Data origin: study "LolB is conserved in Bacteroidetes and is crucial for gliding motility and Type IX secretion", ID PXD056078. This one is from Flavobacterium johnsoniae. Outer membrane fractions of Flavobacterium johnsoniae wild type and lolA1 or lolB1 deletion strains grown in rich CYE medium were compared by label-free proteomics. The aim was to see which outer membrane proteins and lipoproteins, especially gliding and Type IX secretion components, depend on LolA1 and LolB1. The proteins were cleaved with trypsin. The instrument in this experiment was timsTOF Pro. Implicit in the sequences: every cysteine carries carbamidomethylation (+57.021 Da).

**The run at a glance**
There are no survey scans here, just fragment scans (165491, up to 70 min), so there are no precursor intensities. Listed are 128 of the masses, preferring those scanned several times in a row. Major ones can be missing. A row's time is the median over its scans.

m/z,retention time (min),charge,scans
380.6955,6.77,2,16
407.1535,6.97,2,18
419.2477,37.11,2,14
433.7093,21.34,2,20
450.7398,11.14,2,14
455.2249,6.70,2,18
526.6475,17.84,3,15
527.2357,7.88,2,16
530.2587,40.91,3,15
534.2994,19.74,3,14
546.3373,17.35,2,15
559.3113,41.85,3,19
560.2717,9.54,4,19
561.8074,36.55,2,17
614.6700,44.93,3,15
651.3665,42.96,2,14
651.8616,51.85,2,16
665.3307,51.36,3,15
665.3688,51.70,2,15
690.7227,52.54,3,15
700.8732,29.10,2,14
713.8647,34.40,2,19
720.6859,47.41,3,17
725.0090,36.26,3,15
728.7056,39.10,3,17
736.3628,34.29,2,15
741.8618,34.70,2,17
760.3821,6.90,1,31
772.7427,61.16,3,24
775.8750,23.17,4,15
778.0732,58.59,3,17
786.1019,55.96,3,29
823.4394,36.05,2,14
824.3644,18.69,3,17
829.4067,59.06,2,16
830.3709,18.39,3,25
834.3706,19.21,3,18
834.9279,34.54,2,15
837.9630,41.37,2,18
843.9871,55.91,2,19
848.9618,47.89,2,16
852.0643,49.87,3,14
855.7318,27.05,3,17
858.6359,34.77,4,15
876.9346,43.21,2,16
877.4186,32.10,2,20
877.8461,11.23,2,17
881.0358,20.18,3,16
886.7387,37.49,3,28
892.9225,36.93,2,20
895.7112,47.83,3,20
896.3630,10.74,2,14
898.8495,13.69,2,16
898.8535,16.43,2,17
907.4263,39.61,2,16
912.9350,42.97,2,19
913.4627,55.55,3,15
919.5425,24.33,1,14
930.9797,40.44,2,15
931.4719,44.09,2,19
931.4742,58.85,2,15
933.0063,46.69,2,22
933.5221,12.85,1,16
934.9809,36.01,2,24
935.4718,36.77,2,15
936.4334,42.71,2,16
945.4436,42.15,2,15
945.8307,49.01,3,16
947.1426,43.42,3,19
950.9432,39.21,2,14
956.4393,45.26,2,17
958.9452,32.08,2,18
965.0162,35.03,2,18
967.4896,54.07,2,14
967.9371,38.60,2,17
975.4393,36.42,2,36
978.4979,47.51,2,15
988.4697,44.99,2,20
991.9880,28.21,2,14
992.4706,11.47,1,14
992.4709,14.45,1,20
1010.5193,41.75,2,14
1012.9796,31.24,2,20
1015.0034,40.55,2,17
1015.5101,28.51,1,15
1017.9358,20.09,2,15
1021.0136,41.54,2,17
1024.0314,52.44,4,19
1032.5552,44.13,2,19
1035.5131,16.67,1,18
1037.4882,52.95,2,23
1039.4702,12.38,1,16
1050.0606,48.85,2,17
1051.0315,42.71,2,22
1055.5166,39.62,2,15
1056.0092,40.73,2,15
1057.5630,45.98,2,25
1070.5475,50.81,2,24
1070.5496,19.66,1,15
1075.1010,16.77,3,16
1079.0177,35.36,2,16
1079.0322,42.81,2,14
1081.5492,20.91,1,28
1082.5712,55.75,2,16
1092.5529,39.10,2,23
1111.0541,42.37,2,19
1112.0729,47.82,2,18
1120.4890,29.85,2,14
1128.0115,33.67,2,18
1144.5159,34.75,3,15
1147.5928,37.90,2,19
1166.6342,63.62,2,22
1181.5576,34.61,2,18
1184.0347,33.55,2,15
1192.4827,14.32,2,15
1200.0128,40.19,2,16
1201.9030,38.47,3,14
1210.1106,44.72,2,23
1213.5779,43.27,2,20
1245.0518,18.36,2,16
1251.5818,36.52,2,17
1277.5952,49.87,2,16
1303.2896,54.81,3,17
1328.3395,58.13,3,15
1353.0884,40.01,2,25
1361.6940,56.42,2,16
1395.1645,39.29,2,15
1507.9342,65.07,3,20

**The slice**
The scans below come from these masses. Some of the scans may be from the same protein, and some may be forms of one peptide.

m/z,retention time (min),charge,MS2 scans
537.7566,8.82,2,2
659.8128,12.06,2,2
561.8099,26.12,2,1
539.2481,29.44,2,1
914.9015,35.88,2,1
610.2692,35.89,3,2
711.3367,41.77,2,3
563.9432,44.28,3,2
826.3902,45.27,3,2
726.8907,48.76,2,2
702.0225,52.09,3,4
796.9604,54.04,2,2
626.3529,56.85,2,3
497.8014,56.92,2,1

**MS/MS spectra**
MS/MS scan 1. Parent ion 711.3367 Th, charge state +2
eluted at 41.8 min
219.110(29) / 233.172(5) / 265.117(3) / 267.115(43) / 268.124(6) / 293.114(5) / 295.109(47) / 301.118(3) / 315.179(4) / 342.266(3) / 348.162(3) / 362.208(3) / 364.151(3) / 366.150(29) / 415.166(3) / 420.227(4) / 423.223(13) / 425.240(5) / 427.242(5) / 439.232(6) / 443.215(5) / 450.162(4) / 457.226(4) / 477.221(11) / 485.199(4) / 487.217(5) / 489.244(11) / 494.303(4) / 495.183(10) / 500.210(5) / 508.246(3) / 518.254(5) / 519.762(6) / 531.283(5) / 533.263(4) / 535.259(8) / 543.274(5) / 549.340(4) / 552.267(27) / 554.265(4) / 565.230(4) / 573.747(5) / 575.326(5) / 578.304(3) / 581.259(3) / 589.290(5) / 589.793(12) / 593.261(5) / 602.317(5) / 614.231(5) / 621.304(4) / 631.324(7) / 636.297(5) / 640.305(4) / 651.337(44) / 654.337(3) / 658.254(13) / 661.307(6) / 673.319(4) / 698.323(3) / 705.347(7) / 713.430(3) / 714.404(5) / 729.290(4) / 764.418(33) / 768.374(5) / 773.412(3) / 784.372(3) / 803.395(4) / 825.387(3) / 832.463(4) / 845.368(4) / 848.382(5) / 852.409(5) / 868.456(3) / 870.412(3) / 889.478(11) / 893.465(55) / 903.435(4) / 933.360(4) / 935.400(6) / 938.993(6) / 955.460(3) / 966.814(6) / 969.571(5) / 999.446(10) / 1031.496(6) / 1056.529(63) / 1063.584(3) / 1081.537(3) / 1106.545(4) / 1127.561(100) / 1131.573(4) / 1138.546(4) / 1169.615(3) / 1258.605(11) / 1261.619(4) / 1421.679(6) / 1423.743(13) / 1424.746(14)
Fragment assignments: 423.223 (y3+ +FEK) | 552.267 (y4+ +E) | 651.337 (y5+ +V) | 764.418 (y6+ +I) | 893.465 (y7+ +E) | 1056.529 (y8+ +Y) | 1127.561 (y9+ +A) | 1258.605 (y10+ +M) | 295.109 (b2+ +YM) | 366.150 (b3+ +A) | 658.254 (b5+ +YE) | 870.412 (b7+ +IV) | 999.446 (b8+ +E) | 519.762 (y8-H2O++) | 852.409 (b7-H2O+) | 267.115 (a2+) | 265.117 (int YE-CO) | 293.114 (int YE) | 364.151 (int AYE)
What it could be: {"YMAYEIVEFEK": "confident"}
From: Uncharacterized protein (Fjoh_2866, A5FFY9)

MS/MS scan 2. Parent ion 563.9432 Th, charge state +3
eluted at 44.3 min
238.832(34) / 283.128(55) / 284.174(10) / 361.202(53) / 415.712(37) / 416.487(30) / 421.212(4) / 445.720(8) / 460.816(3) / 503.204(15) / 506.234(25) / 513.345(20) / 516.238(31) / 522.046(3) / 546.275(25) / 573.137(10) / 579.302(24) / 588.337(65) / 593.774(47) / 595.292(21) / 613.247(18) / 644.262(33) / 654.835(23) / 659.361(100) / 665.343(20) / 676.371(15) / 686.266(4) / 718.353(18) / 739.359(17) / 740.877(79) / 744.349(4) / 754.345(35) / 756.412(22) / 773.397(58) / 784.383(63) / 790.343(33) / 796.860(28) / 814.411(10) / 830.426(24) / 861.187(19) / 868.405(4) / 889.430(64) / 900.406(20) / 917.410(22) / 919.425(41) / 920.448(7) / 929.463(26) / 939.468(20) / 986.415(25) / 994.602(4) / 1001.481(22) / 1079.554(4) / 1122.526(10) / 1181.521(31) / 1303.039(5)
Fragment assignments: 361.202 (y2+ +WR) | 588.337 (y4+ +NL) | 659.361 (y5+ +A) | 773.397 (y6+ +N) | 421.212 (b3+ +EKY) | 754.345 (b5+ +WF) | 917.410 (b6+ +Y) | 516.238 (b7++ +N) | 919.425 (y7-NH3+) | 900.406 (b6-NH3+) | 889.430 (a6+)
What it could be: {"EKYWFYNANLWR": "confident"}
From: Uncharacterized protein (Fjoh_2866, A5FFY9)

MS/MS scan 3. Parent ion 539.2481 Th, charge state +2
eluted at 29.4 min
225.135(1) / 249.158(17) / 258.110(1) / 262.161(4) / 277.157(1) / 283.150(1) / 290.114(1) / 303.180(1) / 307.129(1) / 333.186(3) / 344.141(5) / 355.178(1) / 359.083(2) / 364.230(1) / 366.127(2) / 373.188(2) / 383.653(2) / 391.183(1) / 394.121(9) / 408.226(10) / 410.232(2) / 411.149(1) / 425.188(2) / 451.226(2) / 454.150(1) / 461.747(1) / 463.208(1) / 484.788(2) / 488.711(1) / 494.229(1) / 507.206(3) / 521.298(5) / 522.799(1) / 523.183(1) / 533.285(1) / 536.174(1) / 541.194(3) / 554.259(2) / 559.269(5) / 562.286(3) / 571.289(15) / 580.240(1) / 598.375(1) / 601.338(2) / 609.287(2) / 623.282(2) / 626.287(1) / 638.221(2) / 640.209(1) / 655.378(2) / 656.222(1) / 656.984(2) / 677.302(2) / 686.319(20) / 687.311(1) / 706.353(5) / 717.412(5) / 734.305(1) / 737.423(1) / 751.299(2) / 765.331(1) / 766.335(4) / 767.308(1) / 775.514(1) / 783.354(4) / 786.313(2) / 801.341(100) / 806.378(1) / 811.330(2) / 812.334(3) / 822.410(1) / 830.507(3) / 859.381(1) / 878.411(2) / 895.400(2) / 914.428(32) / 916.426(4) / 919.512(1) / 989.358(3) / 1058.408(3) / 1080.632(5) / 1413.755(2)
Fragment assignments: 408.226 (y3+ +FNK) | 571.289 (y4+ +Y) | 686.319 (y5+ +D) | 801.341 (y6+ +D) | 914.428 (y7+ +I) | 277.157 (b2+ +YI) | 507.206 (b4+ +DD) | 554.259 (y4-NH3+) | 249.158 (a2+) | 541.194 (int DDYF)
What it could be: {"YIDDYFNK": "confident"}
From: Uncharacterized protein (Fjoh_2866, A5FFY9)

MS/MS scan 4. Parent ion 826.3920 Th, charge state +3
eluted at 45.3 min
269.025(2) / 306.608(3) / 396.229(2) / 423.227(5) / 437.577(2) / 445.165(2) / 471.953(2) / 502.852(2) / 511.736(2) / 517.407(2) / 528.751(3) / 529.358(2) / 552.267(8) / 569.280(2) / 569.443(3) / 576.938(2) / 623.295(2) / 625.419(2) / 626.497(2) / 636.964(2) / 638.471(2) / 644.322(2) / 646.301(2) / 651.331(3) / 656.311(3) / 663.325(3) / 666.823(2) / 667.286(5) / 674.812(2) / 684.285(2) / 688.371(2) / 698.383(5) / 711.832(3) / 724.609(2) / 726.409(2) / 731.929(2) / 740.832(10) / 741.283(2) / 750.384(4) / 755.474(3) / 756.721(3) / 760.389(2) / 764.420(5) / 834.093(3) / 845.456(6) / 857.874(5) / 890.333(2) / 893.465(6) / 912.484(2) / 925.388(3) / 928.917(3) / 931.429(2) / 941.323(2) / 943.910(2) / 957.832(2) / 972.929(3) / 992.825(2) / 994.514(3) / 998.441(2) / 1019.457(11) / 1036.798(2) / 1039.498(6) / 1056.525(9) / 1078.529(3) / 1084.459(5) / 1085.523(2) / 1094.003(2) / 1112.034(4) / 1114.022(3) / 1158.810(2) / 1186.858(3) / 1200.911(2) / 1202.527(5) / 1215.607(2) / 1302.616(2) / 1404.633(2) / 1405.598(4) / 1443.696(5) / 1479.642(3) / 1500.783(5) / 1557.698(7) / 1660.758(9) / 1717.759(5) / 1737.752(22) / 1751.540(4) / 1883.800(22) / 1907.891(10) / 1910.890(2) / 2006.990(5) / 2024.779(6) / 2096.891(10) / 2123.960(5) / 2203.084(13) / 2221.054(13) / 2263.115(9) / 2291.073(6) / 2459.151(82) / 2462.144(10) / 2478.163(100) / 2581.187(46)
Relative to scan 1, the neutral mass is about 1055.50 Da heavier. Recurring here: scan 1's y3+, y4+, y5+, y6+, y7+ and y8+.
Fragment assignments: 423.227 (y3+ +FEK) | 552.267 (y4+ +E) | 651.331 (y5+ +V) | 764.420 (y6+ +I) | 893.465 (y7+ +E) | 1056.525 (y8+ +Y) | 1907.891 (y15+) | 2221.054 (y18+ +ALE) | 528.751 (b9++) | 1039.498 (y8-NH3+) | 1202.527 (b10-NH3+) | 667.286 (b11-NH3++) | 1404.633 (b12-NH3+) | 1019.457 (b17-NH3++)
What it could be: {"QQALENDEKYMAYEIVEFEK": "probable"}
From: Uncharacterized protein (Fjoh_2866, A5FFY9)

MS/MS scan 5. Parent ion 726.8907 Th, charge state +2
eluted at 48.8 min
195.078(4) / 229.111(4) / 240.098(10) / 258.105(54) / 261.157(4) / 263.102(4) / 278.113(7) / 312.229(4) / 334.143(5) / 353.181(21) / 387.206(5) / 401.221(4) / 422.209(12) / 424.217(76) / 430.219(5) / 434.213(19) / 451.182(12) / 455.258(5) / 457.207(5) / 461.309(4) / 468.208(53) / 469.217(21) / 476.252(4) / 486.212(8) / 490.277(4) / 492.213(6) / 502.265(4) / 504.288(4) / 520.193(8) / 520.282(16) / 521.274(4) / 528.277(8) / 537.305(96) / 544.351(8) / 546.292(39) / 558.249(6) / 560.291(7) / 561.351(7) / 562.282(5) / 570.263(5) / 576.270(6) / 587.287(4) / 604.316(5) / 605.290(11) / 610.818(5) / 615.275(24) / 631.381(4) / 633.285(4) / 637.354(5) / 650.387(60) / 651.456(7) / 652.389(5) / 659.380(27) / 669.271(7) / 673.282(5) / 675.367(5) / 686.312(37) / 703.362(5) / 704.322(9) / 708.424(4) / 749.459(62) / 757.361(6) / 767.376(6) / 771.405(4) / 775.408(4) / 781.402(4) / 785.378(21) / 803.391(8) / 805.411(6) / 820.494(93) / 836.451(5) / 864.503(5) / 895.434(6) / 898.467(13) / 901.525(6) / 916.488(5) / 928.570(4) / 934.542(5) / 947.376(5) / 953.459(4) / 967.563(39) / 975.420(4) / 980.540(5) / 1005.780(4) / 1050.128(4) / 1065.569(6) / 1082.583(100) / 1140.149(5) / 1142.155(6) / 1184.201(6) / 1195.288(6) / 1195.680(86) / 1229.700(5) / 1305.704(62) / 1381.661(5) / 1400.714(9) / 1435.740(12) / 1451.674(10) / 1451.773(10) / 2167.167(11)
Fragment assignments: 261.157 (y2+ +NK) | 424.217 (y3+ +Y) | 537.305 (y4+ +L) | 650.387 (y5+ +I) | 749.459 (y6+ +V) | 820.494 (y7+ +A) | 967.563 (y8+ +F) | 1082.583 (y9+ +D) | 1195.680 (y10+ +I) | 258.105 (b2+ +EQ) | 486.212 (b4+ +ID) | 633.285 (b5+ +F) | 704.322 (b6+ +A) | 803.391 (b7+ +V) | 916.488 (b8+ +I) | 520.282 (y4-NH3+) | 1065.569 (y9-NH3+) | 1305.704 (y11-H2O+) | 240.098 (b2-H2O+) | 353.181 (b3-H2O+) | 468.208 (b4-H2O+) | 615.275 (b5-H2O+) | 686.312 (b6-H2O+) | 785.378 (b7-H2O+) | 898.467 (b8-H2O+) | 605.290 (a5+) | 263.102 (int DF) | 278.113 (int YN)
What it could be: {"EQIDFAVILYNK": "confident"}
From: Uncharacterized protein (Fjoh_2866, A5FFY9)

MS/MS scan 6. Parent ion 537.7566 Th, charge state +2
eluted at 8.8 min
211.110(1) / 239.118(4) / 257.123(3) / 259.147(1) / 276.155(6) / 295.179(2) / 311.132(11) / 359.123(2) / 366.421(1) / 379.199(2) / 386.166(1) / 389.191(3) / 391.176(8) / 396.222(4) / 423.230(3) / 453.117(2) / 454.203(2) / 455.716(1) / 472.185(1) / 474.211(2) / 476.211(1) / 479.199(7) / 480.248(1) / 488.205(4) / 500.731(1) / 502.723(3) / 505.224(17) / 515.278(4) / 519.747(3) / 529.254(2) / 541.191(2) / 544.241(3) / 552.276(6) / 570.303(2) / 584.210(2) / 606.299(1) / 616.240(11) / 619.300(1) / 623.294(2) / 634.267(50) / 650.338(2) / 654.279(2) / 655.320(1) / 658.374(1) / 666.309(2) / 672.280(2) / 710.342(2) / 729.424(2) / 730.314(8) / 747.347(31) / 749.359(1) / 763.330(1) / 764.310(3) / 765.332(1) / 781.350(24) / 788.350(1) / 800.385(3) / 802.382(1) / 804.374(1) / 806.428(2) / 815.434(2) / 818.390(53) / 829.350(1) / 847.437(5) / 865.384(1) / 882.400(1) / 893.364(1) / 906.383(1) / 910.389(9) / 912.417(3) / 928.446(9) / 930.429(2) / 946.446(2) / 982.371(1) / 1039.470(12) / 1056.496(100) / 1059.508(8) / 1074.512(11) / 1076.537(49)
Fragment assignments: 276.155 (y2+ +EK) | 391.176 (y3+ +D) | 505.224 (y4+ +N) | 634.267 (y5+ +E) | 747.347 (y6+ +L) | 818.390 (y7+ +A) | 946.446 (y8+ +Q) | 257.123 (b2+ +QQ) | 488.205 (y4-NH3+) | 730.314 (y6-NH3+) | 800.385 (y7-H2O+) | 928.446 (y8-H2O+) | 311.132 (b3-NH3+) | 423.230 (b4-H2O+) | 552.276 (b5-H2O+) | 781.350 (b7-H2O+) | 910.389 (b8-H2O+)
What it could be: {"QQALENDEK": "confident"}
From: Uncharacterized protein (Fjoh_2866, A5FFY9)

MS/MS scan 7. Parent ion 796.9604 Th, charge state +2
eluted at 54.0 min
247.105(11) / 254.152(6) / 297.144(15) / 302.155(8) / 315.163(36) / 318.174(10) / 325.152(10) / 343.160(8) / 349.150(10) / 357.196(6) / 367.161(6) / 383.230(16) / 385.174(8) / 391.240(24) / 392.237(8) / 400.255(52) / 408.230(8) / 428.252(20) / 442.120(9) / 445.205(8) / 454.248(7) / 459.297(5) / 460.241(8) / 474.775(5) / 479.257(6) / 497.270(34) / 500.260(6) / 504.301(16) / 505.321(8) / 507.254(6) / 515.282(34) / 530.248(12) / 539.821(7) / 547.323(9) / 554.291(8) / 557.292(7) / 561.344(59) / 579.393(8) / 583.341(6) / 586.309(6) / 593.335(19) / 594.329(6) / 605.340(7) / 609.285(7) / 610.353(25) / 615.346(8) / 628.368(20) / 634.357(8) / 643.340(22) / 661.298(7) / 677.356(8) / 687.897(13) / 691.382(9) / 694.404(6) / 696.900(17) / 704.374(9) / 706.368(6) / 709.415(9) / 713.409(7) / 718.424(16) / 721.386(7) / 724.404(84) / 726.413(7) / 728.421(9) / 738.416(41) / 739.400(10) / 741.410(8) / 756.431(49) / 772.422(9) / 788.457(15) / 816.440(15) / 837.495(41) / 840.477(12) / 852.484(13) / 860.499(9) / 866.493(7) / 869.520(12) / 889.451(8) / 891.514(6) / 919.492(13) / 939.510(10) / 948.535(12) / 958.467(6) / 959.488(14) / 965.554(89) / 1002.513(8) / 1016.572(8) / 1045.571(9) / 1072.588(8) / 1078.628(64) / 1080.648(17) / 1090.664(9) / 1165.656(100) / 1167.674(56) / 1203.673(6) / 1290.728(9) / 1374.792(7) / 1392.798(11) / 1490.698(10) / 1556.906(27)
Fragment assignments: 391.240 (y3+ +MLK) | 561.344 (y5+ +GI) | 724.404 (y6+ +Y) | 837.495 (y7+ +L) | 965.554 (y8+ +Q) | 1078.628 (y9+ +L) | 539.821 (y9++) | 1165.656 (y10+ +S) | 583.341 (y10++) | 1392.798 (y12+ +NL) | 696.900 (y12++) | 315.163 (b3+ +LSN) | 428.252 (b4+ +L) | 515.282 (b5+ +S) | 628.368 (b6+ +L) | 756.431 (b7+ +Q) | 869.520 (b8+ +L) | 948.535 (y8-NH3+) | 1374.792 (y12-H2O+) | 687.897 (y12-H2O++) | 497.270 (b5-H2O+) | 610.353 (b6-H2O+) | 738.416 (b7-H2O+) | 739.400 (b7-NH3+) | 852.484 (b8-NH3+) | 1072.588 (b10-NH3+) | 400.255 (a4+) | 788.457 (prec-NH3++) | 302.155 (int GIM)
What it could be: {"LSNLSLQLYGIMLK": "confident"}
From: Uncharacterized protein (Fjoh_2866, A5FFY9)

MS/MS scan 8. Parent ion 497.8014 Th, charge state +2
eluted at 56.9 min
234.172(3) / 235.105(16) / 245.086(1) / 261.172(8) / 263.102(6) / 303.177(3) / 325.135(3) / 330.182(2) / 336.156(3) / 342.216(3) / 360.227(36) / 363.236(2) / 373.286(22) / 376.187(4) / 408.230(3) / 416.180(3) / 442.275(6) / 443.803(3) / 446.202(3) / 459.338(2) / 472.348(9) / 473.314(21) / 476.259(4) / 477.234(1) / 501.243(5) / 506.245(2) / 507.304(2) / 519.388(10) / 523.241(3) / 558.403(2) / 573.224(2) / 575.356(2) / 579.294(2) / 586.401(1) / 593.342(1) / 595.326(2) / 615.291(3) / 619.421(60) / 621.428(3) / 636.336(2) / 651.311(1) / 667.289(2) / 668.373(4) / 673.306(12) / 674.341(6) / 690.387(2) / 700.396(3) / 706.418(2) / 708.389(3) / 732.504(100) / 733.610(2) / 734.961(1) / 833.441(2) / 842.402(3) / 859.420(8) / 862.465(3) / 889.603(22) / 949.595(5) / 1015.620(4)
Fragment assignments: 373.286 (y3+ +LIK) | 472.348 (y4+ +V) | 619.421 (y5+ +F) | 732.504 (y6+ +L) | 263.102 (b2+ +DF) | 376.187 (b3+ +L) | 235.105 (a2+) | 360.227 (int LFV) | 408.230 (int FLF) | 473.314 (int LFVL)
What it could be: {"DFLFVLIK": "confident"}
From: Uncharacterized protein (Fjoh_2866, A5FFY9)

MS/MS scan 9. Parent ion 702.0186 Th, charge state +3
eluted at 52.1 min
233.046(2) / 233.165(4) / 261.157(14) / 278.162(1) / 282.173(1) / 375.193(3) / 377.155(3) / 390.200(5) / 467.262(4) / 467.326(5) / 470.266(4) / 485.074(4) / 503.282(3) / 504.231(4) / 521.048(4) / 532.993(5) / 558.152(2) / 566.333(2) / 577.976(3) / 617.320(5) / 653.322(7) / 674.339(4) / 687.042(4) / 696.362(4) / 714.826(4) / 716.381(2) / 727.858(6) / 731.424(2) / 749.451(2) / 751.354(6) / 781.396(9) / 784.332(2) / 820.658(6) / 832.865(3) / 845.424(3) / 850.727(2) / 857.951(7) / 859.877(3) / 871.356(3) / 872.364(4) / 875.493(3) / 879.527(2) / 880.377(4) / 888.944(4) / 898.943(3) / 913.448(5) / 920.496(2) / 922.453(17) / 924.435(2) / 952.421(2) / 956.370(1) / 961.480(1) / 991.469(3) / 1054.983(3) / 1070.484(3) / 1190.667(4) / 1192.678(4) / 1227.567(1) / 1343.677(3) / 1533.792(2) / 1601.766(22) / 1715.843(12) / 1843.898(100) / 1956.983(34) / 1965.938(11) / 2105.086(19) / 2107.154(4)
Fragment assignments: 784.332 (y6+) | 871.356 (y7+ +S) | 1227.567 (y10+ +LDK) | 727.858 (y12++ +NI) | 1601.766 (y13+ +F) | 1843.898 (y15+ +EL) | 922.453 (y15++) | 1956.983 (y16+ +I) | 261.157 (b2+ +FI) | 390.200 (b3+ +E) | 503.282 (b4+ +L) | 913.448 (y15-H2O++) | 716.381 (b12-H2O++) | 1533.792 (b13-NH3+) | 233.165 (a2+)
What it could be: {"FIELFNILDKSETYDEK": "confident"}
From: Uncharacterized protein (Fjoh_2866, A5FFY9)

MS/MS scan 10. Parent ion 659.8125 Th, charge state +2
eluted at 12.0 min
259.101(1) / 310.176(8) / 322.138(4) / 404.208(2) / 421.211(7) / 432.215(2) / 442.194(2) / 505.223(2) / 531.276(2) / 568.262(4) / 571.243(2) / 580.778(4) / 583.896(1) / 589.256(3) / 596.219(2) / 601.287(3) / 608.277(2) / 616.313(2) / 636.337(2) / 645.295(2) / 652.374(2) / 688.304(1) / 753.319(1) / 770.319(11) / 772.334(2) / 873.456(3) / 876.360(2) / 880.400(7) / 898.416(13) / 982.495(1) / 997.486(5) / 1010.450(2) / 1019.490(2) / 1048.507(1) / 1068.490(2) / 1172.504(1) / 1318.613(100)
Fragment assignments: 310.176 (y2+ +YK) | 568.262 (y4+ +EE) | 770.319 (y6+ +SD) | 898.416 (y7+ +K) | 997.486 (y8+ +V) | 580.778 (y9++ +Y) | 322.138 (b3+ +TGY) | 421.211 (b4+ +V) | 636.337 (b6+ +KS) | 880.400 (b8+ +DE) | 505.223 (b9++ +E) | 1172.504 (b10+ +Y) | 1318.613 (prec+)
What it could be: {"TGYVKSDEEYK": "confident"}
From: Uncharacterized protein (Fjoh_2866, A5FFY9)

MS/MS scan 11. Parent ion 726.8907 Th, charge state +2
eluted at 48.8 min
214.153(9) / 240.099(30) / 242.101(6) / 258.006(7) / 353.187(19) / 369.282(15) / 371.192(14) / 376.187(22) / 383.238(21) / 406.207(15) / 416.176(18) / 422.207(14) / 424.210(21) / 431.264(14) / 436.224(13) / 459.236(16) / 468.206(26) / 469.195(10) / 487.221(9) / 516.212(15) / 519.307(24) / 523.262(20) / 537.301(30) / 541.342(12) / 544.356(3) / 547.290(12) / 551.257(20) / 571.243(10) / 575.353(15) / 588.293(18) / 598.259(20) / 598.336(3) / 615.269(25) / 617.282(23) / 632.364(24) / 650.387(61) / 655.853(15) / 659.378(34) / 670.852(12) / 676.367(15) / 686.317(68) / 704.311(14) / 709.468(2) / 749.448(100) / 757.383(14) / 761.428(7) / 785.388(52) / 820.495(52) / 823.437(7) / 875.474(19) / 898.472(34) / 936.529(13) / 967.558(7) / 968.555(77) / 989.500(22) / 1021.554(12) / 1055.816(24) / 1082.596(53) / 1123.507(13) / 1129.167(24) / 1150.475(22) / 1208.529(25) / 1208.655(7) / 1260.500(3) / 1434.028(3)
Same precursor as scan 5 and at about the same time. Recurring here: scan 5's b6+, y4+, y5+, y6+, y7+, y8+ and y9+.
Fragment assignments: 537.301 (y4+) | 650.387 (y5+ +I) | 749.448 (y6+ +V) | 820.495 (y7+ +A) | 967.558 (y8+ +F) | 1082.596 (y9+ +D) | 598.336 (y10++ +I) | 371.192 (b3+ +EQI) | 704.311 (b6+ +DFA) | 406.207 (y3-H2O+) | 240.099 (b2-H2O+) | 353.187 (b3-H2O+) | 468.206 (b4-H2O+) | 469.195 (b4-NH3+) | 615.269 (b5-H2O+) | 686.317 (b6-H2O+) | 785.388 (b7-H2O+) | 898.472 (b8-H2O+) | 376.187 (int IDF) | 431.264 (int FAVI)
What it could be: {"EQIDFAVILYNK": "confident"}
From: Uncharacterized protein (Fjoh_2866, A5FFY9)

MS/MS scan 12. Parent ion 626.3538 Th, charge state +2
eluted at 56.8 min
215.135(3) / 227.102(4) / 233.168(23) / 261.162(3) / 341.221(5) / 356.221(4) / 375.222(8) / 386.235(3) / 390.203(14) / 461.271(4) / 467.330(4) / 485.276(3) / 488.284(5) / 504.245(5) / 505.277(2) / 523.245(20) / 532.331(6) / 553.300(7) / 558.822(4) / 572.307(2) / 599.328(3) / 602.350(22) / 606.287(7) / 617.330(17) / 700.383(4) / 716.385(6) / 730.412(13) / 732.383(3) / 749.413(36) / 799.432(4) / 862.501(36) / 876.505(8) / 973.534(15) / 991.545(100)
Against scan 9, this peptide measures about 852.34 Da lighter. Recurring here: that scan's b2+ and b3+. Moved by the same mass: scan 9's y10+ to 375.222 (y3+ here), y13+ to 749.413 (y6+ here), y15+ to 991.545 (y8+ here).
Fragment assignments: 375.222 (y3+ +LDK) | 602.350 (y5+ +NI) | 749.413 (y6+ +F) | 862.501 (y7+ +L) | 991.545 (y8+ +E) | 261.162 (b2+ +FI) | 390.203 (b3+ +E) | 732.383 (y6-NH3+) | 485.276 (b4-H2O+) | 973.534 (b8-NH3+) | 233.168 (a2+) | 488.284 (int LFNI) | 504.245 (int ELFN)
What it could be: {"FIELFNILDK": "confident"}
From: Uncharacterized protein (Fjoh_2866, A5FFY9)

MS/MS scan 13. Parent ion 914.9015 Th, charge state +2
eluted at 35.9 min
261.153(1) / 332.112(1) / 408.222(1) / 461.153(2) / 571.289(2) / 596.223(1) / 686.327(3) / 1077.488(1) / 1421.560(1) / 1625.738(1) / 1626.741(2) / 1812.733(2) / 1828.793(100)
Relative to scan 3, the neutral mass is about 751.31 Da heavier. Shared peaks include that scan's y3+, y4+ and y5+.
Fragment assignments: 261.153 (y2+ +NK) | 408.222 (y3+ +F) | 571.289 (y4+ +Y) | 686.327 (y5+ +D) | 1077.488 (y8+ +YID) | 1626.741 (y12+) | 332.112 (b3+ +SDE) | 461.153 (b4+ +E) | 1421.560 (b11+) | 1828.793 (prec+)
What it could be: {"SDEEYKYIDDYFNK": "probable"}
From: Uncharacterized protein (Fjoh_2866, A5FFY9)

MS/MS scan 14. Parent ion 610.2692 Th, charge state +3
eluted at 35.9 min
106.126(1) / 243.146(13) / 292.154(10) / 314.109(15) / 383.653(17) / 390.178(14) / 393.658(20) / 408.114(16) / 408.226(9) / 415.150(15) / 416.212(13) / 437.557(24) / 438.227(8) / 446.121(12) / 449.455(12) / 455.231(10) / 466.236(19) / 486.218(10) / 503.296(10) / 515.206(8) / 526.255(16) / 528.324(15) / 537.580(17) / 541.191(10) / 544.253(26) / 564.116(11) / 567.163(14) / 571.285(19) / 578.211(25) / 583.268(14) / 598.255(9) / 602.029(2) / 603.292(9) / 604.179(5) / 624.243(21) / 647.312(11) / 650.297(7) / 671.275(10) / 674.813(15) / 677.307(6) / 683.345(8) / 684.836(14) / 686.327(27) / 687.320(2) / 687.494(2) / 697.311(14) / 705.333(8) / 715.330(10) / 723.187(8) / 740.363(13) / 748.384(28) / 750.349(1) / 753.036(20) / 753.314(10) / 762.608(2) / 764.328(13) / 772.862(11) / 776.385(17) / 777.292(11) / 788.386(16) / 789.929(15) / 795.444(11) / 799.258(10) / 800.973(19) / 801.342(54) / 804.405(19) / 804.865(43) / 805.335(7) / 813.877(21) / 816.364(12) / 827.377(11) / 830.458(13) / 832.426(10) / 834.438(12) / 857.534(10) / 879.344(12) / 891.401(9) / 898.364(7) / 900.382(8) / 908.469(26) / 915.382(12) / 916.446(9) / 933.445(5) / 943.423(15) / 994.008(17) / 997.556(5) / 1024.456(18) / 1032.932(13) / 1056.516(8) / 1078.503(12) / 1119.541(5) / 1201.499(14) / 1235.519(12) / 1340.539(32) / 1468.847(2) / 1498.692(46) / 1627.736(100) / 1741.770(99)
The same neutral mass as scan 13, in a different charge state and at about the same time. Shared peaks include that scan's y3+, y4+ and y5+.
Fragment assignments: 408.226 (y3+ +FNK) | 571.285 (y4+ +Y) | 686.327 (y5+ +D) | 801.342 (y6+ +D) | 603.292 (y9++ +KYI) | 684.836 (y10++ +Y) | 813.877 (y12++ +EE) | 1741.770 (y13+ +D) | 915.382 (b7+) | 243.146 (y2-H2O+) | 804.865 (y12-H2O++) | 898.364 (b7-NH3+) | 455.231 (int YKY)
What it could be: {"SDEEYKYIDDYFNK": "confident"}
From: Uncharacterized protein (Fjoh_2866, A5FFY9)

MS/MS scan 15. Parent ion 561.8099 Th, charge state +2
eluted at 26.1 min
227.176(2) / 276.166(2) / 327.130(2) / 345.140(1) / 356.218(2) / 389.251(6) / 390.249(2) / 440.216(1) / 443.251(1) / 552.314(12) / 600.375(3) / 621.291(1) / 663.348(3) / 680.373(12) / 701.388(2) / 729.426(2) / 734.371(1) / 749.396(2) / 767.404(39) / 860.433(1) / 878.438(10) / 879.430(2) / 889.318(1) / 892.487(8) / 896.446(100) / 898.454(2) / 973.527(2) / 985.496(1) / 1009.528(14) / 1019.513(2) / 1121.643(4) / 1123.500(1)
Fragment assignments: 276.166 (y2+ +TR) | 389.251 (y3+ +I) | 552.314 (y4+ +Y) | 680.373 (y5+ +Q) | 767.404 (y6+ +S) | 896.446 (y7+ +E) | 1009.528 (y8+ +I) | 227.176 (b2+ +LI) | 356.218 (b3+ +E) | 443.251 (b4+ +S) | 734.371 (b6+ +QY) | 663.348 (y5-NH3+) | 749.396 (y6-H2O+) | 878.438 (y7-H2O+) | 440.216 (y7-NH3++) | 327.130 (int ESQ-H2O) | 345.140 (int ESQ)
What it could be: {"LIESQYITR": "confident"}
From: Uncharacterized protein (Fjoh_2866, A5FFY9)

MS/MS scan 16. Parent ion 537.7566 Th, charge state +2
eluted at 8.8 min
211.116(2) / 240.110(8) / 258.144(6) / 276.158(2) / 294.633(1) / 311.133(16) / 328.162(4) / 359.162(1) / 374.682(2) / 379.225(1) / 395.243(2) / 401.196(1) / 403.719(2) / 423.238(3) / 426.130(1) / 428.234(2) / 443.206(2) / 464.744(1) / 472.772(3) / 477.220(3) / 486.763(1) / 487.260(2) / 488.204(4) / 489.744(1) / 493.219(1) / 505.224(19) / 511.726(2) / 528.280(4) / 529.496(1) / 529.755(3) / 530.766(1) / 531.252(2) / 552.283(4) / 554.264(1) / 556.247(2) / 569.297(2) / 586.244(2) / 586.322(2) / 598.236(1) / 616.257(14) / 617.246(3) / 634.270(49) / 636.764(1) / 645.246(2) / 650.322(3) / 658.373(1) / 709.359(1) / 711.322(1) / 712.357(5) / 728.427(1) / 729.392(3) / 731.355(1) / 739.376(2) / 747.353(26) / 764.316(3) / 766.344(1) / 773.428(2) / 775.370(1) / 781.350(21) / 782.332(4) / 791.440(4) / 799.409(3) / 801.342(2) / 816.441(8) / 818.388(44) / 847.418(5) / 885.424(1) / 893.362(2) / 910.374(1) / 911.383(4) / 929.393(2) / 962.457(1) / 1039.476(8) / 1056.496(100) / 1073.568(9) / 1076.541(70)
The same precursor as scan 6 and at about the same time. The peaks in common include that scan's y2+, y4+, y5+, y6+ and y7+.
Fragment assignments: 276.158 (y2+ +EK) | 505.224 (y4+ +ND) | 634.270 (y5+ +E) | 747.353 (y6+ +L) | 818.388 (y7+ +A) | 328.162 (b3+ +QQA) | 258.144 (y2-H2O+) | 488.204 (y4-NH3+) | 616.257 (y5-H2O+) | 617.246 (y5-NH3+) | 311.133 (b3-NH3+) | 423.238 (b4-H2O+) | 552.283 (b5-H2O+) | 781.350 (b7-H2O+) | 782.332 (b7-NH3+) | 911.383 (b8-NH3+)
What it could be: {"QQALENDEK": "confident"}
From: Uncharacterized protein (Fjoh_2866, A5FFY9)

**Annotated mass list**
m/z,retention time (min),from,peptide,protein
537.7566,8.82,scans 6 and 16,QQALENDEK,Uncharacterized protein (A5FFY9)
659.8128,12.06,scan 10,TGYVKSDEEYK,Uncharacterized protein (A5FFY9)
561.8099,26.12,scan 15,LIESQYITR,Uncharacterized protein (A5FFY9)
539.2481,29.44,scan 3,YIDDYFNK,Uncharacterized protein (A5FFY9)
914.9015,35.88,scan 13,SDEEYKYIDDYFNK,Uncharacterized protein (A5FFY9)
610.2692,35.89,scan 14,SDEEYKYIDDYFNK,Uncharacterized protein (A5FFY9)
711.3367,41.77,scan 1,YMAYEIVEFEK,Uncharacterized protein (A5FFY9)
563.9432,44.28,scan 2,EKYWFYNANLWR,Uncharacterized protein (A5FFY9)
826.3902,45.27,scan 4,QQALENDEKYMAYEIVEFEK,Uncharacterized protein (A5FFY9)
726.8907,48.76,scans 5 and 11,EQIDFAVILYNK,Uncharacterized protein (A5FFY9)
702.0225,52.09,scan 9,FIELFNILDKSETYDEK,Uncharacterized protein (A5FFY9)
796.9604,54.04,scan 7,LSNLSLQLYGIMLK,Uncharacterized protein (A5FFY9)
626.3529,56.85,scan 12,FIELFNILDK,Uncharacterized protein (A5FFY9)
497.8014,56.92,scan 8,DFLFVLIK,Uncharacterized protein (A5FFY9)

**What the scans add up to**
- Scans 1, 2, 3, 4, 5, 6, 7, 8, 9, 10, 11, 12, 13, 14, 15 and 16: 13 peptides of Uncharacterized protein (Fjoh_2866, A5FFY9). These scans cover residues 7-14, 39-55, 98-109, 124-152, 178-210 and 224-235 of its 514 residues.